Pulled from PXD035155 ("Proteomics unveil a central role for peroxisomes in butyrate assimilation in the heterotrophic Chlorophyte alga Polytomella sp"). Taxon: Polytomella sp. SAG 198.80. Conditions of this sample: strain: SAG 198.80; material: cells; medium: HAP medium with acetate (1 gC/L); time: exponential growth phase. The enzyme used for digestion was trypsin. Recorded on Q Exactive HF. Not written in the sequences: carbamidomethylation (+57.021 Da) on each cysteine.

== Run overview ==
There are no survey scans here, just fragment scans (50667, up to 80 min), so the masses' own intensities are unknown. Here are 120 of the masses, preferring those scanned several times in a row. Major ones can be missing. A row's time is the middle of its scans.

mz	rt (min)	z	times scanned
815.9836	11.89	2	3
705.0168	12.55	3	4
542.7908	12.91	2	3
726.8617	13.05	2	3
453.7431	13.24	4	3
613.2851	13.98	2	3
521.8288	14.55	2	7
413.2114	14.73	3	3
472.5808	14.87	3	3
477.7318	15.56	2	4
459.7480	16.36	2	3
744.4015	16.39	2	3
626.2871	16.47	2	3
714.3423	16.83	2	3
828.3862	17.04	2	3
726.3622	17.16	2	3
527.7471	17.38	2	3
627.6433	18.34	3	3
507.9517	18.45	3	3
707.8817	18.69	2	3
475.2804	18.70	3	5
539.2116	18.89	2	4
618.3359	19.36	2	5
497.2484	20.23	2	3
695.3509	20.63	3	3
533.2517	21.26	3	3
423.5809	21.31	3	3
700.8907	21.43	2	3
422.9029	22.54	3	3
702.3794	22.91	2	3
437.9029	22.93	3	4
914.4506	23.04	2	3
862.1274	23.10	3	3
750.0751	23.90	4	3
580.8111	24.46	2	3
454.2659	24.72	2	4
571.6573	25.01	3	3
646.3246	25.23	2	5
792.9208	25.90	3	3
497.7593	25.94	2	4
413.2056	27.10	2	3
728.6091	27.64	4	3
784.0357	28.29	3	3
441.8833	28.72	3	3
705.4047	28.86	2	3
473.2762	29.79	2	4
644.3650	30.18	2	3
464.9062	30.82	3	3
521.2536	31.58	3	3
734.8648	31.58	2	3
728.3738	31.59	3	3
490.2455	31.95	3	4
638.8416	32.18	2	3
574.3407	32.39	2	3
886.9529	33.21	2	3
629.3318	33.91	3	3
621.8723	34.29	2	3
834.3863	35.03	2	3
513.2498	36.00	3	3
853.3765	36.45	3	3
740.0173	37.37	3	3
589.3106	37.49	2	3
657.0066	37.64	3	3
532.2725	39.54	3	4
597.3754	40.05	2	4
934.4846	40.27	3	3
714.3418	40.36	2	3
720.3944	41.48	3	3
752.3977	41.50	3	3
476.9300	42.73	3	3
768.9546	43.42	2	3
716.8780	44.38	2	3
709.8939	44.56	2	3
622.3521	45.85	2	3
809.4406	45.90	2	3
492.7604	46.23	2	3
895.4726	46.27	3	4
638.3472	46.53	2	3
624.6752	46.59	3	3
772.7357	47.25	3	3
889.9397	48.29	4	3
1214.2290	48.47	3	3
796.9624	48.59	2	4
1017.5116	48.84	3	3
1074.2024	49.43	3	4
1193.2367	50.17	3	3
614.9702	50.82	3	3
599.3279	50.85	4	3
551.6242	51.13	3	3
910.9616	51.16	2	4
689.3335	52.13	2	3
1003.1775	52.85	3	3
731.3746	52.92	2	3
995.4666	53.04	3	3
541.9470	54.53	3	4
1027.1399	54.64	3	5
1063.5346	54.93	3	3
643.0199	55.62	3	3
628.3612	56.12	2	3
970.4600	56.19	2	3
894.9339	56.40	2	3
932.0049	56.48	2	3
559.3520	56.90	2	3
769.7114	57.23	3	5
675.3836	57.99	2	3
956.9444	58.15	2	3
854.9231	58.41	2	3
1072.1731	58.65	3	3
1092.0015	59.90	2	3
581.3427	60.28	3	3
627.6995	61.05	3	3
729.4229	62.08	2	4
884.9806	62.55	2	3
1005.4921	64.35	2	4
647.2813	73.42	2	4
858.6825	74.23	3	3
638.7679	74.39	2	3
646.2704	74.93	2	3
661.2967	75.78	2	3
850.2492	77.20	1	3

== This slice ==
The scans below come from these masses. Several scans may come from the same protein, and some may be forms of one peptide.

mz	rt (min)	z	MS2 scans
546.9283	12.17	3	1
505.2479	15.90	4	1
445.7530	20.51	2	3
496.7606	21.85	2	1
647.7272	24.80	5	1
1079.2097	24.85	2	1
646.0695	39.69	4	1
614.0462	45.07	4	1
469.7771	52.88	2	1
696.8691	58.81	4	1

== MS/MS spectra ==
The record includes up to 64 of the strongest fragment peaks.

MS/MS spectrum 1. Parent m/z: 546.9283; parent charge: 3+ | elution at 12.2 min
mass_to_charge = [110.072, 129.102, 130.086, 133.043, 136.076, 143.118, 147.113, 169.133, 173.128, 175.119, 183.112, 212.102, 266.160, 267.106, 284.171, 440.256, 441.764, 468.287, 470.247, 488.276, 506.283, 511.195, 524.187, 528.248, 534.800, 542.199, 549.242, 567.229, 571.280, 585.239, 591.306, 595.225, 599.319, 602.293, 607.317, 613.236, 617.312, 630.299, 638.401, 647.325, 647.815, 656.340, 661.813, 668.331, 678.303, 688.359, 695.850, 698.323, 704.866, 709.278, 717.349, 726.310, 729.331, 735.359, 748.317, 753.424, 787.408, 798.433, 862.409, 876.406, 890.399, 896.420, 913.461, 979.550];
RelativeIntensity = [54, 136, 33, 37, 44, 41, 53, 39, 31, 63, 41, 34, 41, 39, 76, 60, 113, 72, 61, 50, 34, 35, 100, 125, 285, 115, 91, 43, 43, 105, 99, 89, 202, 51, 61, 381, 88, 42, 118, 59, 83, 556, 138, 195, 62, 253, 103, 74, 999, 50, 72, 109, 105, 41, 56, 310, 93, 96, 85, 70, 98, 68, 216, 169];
Sequence: EHAM(ox)GAICN(deam)GIALHK
Reliability: 98%
Peak identities: 110.072 immonium H, 129.102 y(1)-H2O, 130.086 y(1)-NH3, 133.043 immonium C(cam), 147.113 y(1), 266.160 y(2)-H2O, 267.106 b(2), 284.171 y(2), 468.287 y(4), 524.187 b(5)-H2O, 542.199 b(5), 549.242 b(6)-CH4SO, 585.239 a(6), 595.225 b(6)-H2O, 613.236 b(6), 638.401 y(6), 678.303 b(13) 2+, 698.323 a(7), 726.310 b(7), 753.424 y(7), 896.420 y(8)-NH3, 913.461 y(8)

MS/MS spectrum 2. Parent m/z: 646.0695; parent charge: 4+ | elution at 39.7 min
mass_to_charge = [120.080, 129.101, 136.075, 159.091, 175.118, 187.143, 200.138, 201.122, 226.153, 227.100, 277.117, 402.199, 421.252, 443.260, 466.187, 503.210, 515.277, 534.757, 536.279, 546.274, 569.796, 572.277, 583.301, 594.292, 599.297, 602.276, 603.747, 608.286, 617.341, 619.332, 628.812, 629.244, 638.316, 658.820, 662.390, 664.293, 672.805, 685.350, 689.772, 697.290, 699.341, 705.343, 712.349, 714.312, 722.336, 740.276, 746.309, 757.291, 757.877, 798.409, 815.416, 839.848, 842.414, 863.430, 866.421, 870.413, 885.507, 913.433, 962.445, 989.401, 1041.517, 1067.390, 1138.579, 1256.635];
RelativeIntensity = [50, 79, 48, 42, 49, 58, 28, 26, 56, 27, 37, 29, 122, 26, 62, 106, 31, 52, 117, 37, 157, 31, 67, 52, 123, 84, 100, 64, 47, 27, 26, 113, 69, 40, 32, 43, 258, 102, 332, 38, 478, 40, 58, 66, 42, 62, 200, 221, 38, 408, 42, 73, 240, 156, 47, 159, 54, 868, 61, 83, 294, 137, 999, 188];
Sequence: KNLGYEHPEFEVPKDVYDVFR
Reliability: 99%
Peak identities: 120.080 immonium F, 136.075 immonium Y, 175.118 y(1), 226.153 int PK, 227.100 int PE, 277.117 int EF, 421.252 y(3), 503.210 int PEFE, 534.757 b(9) 2+, 536.279 y(4), 569.796 y(9) 2+, 602.276 int PEFEV, 608.286 b(10) 2+, 619.332 y(10) 2+, 664.293 b(11)-NH3 2+, 672.805 b(11) 2+, 699.341 y(5), 705.343 b(6), 722.336 b(12) 2+, 798.409 y(6), 842.414 b(7), 870.413 y(14) 2+, 913.433 y(7), 1041.517 y(8), 1138.579 y(9)

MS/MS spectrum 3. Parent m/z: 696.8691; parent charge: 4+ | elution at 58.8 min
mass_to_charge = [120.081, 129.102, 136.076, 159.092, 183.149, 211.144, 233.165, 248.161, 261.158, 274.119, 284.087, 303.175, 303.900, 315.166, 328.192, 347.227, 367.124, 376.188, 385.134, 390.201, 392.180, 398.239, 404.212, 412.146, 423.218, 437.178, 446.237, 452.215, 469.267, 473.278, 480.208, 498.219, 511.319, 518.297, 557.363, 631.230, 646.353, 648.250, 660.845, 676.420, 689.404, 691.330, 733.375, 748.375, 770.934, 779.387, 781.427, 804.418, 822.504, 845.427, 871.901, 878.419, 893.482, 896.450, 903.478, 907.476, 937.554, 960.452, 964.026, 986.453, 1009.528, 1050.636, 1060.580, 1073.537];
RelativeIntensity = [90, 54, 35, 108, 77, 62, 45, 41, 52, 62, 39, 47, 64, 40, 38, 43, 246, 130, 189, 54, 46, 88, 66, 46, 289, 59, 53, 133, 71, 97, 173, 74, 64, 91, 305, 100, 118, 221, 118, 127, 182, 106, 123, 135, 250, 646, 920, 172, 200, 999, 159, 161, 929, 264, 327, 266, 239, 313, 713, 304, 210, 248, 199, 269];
Sequence: SSSSNANPIISWYLDVLDKHPIVTK
Reliability: 90%
Peak identities: 129.102 y(1)-H2O, 136.076 immonium Y, 159.092 immonium W, 248.161 y(2), 347.227 y(3), 392.180 int YLD, 437.178 int SWY, 469.267 y(8) 2+, 557.363 y(5), 631.230 b(7)-NH3, 648.250 b(7), 676.420 y(6)-H2O, 689.404 y(12) 2+, 770.934 y(13) 2+, 822.504 y(7), 907.476 y(15) 2+, 937.554 y(8), 964.026 y(16) 2+, 1050.636 y(9), 1060.580 y(18)-NH3 2+

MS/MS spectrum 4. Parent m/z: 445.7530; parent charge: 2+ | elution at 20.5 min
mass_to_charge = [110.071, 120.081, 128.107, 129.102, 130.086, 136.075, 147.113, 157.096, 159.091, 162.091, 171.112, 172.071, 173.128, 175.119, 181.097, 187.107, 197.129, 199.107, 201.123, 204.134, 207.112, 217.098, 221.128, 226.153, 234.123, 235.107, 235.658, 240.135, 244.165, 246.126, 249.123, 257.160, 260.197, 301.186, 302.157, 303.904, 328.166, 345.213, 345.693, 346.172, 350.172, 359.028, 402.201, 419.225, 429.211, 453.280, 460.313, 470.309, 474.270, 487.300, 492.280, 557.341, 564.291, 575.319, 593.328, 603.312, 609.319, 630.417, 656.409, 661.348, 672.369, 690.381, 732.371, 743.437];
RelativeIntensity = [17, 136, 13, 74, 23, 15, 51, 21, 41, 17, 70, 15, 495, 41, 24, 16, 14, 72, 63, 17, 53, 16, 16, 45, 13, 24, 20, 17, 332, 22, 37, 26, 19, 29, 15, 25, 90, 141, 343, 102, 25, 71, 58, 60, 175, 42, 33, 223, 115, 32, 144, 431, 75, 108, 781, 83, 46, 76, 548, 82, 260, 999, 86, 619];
Sequence: SLPTFTPK
Reliability: 99%
Peak identities: 120.081 immonium F, 129.102 y(1)-H2O, 130.086 y(1)-NH3, 147.113 y(1), 171.112 int PT-CO, 173.128 a(2), 181.097 int PT-H2O, 199.107 int PT, 201.123 b(2), 221.128 int TF-CO, 226.153 y(2)-H2O, 244.165 y(2), 249.123 int TF, 345.213 y(3), 345.693 y(6) 2+, 350.172 int TFT, 474.270 y(4)-H2O, 492.280 y(4), 575.319 y(5)-H2O, 593.328 y(5), 672.369 y(6)-H2O, 690.381 y(6)

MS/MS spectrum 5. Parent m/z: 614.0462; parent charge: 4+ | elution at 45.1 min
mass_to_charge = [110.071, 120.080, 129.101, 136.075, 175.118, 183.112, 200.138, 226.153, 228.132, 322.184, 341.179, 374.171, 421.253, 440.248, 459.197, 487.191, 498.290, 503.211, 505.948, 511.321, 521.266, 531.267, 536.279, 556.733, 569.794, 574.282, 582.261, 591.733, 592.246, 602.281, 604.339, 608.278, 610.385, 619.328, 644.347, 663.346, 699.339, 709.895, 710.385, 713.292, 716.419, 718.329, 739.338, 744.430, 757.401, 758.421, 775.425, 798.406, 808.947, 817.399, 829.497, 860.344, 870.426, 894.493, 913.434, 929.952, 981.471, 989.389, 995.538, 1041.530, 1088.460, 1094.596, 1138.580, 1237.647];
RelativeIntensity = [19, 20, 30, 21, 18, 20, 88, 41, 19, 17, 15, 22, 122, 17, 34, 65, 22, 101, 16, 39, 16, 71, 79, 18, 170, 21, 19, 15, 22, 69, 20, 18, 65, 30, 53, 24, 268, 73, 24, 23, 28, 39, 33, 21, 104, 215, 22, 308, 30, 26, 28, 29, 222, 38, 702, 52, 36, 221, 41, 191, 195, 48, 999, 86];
Compared with scan 2, this peptide measures about 128.09 Da lighter. Shared peaks include that scan's y(5), y(6), y(7), y(8), y(9), y(9) 2+, y(10) 2+ and y(14) 2+.
Sequence: NLGYEHPEFEVPKDVYDVFR
Reliability: 99%
Peak identities: 110.071 immonium H, 120.080 immonium F, 136.075 immonium Y, 175.118 y(1), 200.138 a(2), 226.153 int PK, 228.132 b(2), 322.184 y(2), 341.179 int PKD, 374.171 int PEF, 421.253 y(3), 440.248 int VPKD, 487.191 int GYEH, 503.211 int PEFE, 521.266 y(8) 2+, 536.279 y(4), 569.794 y(9) 2+, 602.281 int PEFEV, 619.328 y(10) 2+, 699.339 y(5), 798.406 y(6), 870.426 y(14) 2+, 913.434 y(7), 929.952 y(15)-H2O 2+, 1041.530 y(8), 1138.580 y(9), 1237.647 y(10)

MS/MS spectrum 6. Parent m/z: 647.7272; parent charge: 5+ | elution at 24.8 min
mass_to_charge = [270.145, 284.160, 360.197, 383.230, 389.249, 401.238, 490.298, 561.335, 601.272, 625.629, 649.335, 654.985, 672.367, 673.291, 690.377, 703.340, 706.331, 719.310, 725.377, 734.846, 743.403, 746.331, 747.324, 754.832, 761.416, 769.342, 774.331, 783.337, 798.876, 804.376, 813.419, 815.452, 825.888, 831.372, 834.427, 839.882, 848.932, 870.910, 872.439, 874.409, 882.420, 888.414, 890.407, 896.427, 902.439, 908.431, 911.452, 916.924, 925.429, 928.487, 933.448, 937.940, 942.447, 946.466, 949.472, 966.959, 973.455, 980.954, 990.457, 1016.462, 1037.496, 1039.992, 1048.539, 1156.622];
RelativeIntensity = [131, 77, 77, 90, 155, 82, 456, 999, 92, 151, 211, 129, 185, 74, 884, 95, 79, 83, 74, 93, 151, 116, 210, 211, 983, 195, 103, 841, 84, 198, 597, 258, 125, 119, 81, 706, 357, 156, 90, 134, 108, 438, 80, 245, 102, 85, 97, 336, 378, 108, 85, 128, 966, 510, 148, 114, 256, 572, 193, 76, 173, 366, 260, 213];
Sequence: VSTLIGYGSPNKADSHDAHGAPLGQAEATLTR
Reliability: 60%
Peak identities: 270.145 b(3)-H2O, 383.230 b(4)-H2O, 389.249 y(3), 401.238 b(4), 490.298 y(4), 561.335 y(5), 672.367 y(6)-H2O, 690.377 y(6), 743.403 y(7)-H2O, 761.416 y(7), 872.439 y(8)-NH3, 928.487 y(9)-H2O, 949.472 b(29) 3+, 966.959 b(19)-H2O 2+, 1039.992 b(21) 2+, 1156.622 y(11)

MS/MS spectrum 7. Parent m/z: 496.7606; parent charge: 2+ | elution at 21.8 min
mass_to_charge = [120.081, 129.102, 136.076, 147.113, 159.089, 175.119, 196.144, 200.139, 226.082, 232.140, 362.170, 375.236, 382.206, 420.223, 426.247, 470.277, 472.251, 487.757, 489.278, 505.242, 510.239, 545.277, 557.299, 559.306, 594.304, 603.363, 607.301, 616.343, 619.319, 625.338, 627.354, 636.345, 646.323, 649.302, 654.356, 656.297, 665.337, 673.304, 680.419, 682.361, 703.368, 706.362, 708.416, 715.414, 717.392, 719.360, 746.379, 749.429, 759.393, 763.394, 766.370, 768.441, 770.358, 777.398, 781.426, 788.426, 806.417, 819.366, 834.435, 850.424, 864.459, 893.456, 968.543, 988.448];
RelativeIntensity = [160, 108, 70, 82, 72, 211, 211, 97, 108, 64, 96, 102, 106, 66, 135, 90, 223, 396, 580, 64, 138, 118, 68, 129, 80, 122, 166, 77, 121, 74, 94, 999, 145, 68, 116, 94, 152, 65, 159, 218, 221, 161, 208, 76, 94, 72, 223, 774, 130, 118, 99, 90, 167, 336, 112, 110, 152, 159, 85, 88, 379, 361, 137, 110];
Sequence: QDLFNTVR
Reliability: 99%
Peak identities: 120.081 immonium F, 175.119 y(1), 226.082 b(2)-H2O, 375.236 y(3), 472.251 y(4)-NH3, 487.757 precursor-H2O 2+, 489.278 y(4), 619.319 y(5)-NH3, 636.345 y(5), 749.429 y(6), 864.459 y(7)

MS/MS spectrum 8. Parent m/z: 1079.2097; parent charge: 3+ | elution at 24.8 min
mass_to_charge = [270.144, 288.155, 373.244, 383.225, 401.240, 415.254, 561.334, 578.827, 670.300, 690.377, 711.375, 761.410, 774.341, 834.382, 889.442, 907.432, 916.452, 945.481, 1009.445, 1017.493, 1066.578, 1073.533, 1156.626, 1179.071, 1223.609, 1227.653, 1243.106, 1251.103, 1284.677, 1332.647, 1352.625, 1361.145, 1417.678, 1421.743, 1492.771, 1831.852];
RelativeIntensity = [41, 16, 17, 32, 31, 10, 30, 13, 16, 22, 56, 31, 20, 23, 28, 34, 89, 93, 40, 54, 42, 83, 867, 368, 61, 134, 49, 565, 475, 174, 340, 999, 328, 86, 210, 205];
Sequence: VSTLIGYGSPNKADSHDAHGAPLGQAEATLTR picked at isotope +1
Reliability: 99%
Peak identities: 270.144 b(3)-H2O, 288.155 b(3), 373.244 a(4), 383.225 b(4)-H2O, 401.240 b(4), 415.254 int STLI, 561.334 y(5), 578.827 y(11) 2+, 690.377 y(6), 711.375 y(14) 2+, 761.410 y(7), 907.432 b(18) 2+, 916.452 y(18) 2+, 1073.533 y(21) 2+, 1156.626 y(11), 1179.071 y(23) 2+, 1227.653 y(12), 1251.103 y(25) 2+, 1284.677 y(13), 1332.647 y(26) 2+, 1352.625 y(27)-NH3 2+, 1361.145 y(27) 2+, 1417.678 y(28) 2+, 1421.743 y(14), 1492.771 y(15)

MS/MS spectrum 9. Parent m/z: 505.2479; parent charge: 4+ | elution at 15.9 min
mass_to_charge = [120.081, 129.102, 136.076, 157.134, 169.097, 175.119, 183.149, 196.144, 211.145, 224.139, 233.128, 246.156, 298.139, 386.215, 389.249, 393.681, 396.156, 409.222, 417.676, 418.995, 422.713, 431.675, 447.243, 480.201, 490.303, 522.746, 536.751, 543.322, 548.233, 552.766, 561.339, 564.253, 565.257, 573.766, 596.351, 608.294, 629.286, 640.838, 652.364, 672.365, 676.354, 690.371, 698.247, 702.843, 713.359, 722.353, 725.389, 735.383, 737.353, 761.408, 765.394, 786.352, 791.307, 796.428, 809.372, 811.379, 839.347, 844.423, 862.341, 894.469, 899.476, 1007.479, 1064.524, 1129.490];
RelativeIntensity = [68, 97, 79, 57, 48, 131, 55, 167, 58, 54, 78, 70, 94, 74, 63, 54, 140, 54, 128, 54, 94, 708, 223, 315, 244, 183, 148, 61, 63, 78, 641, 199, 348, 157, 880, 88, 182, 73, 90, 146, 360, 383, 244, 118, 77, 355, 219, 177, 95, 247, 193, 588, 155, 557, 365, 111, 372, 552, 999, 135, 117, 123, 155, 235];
Sequence: ADSHDAHGAPLGQAEATLTR
Reliability: 99%
Peak identities: 175.119 y(1), 389.249 y(3), 396.156 b(8) 2+, 431.675 b(9) 2+, 480.201 b(10) 2+, 490.303 y(4), 536.751 b(11) 2+, 543.322 y(5)-H2O, 561.339 y(5), 565.257 b(12) 2+, 629.286 b(13) 2+, 672.365 y(6)-H2O, 690.371 y(6), 761.408 y(7), 791.307 b(8), 862.341 b(9), 1129.490 b(12)
Probable co-eluting peptide: LPAEPIPGGR (2+, m/z 503.79): 211.145 b(2), 386.215 y(4), 596.351 y(6), 725.389 y(7), 796.428 y(8)

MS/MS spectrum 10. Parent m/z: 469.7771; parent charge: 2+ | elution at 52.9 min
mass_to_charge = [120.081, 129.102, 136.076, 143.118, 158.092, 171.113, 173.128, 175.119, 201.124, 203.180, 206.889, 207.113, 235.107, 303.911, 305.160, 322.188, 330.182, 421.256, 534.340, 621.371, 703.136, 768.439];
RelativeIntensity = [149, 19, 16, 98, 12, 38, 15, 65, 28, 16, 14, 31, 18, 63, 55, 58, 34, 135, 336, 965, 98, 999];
Sequence: GLFSLVFR
Reliability: 99%
Peak identities: 120.081 immonium F, 143.118 a(2), 158.092 y(1)-NH3, 171.113 b(2), 173.128 int SL-CO, 175.119 y(1), 201.124 int SL, 207.113 int FS-CO, 235.107 int FS, 305.160 y(2)-NH3, 322.188 y(2), 421.256 y(3), 534.340 y(4), 621.371 y(5), 768.439 y(6)

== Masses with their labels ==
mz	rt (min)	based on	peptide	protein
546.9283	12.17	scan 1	EHAM(ox)GAICN(deam)GIALHK	Transketolase (A0A7S0V5K1)
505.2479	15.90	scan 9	ADSHDAHGAPLGQAEATLTR	Transketolase (A0A7S0V5K1)
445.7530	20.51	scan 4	SLPTFTPK	Transketolase (A0A7S0V5K1)
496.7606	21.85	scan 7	QDLFNTVR	Uncharacterized protein (A0A7S0VKF2)
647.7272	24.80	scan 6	VSTLIGYGSPNKADSHDAHGAPLGQAEATLTR (uncertain)	Transketolase (A0A7S0V5K1), if the peptide is right
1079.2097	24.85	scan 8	VSTLIGYGSPNKADSHDAHGAPLGQAEATLTR picked at isotope +1	Transketolase (A0A7S0V5K1)
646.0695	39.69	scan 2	KNLGYEHPEFEVPKDVYDVFR	Transketolase (A0A7S0V5K1)
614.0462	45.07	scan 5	NLGYEHPEFEVPKDVYDVFR	Transketolase (A0A7S0V5K1)
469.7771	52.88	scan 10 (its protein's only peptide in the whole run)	GLFSLVFR	ER membrane protein complex subunit 3 (A0A7S0UTB4) (rests on one peptide)
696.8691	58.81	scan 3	SSSSNANPIISWYLDVLDKHPIVTK	Uncharacterized protein (A0A7S0VKF2)

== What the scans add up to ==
- Scans 1, 2, 4, 5, 8 and 9: 6 peptides of Transketolase (PPAR00522_LOCUS13317, A0A7S0V5K1, Polytomella parva). These scans cover residues 299-351, 397-404 and 465-479 of its 510 residues. Scan 6 may belong here too.
- Scans 3 and 7: 2 peptides of Uncharacterized protein (PPAR00522_LOCUS17208, A0A7S0VKF2, Polytomella parva). These scans cover residues 77-101 and 203-210 of its 253 residues.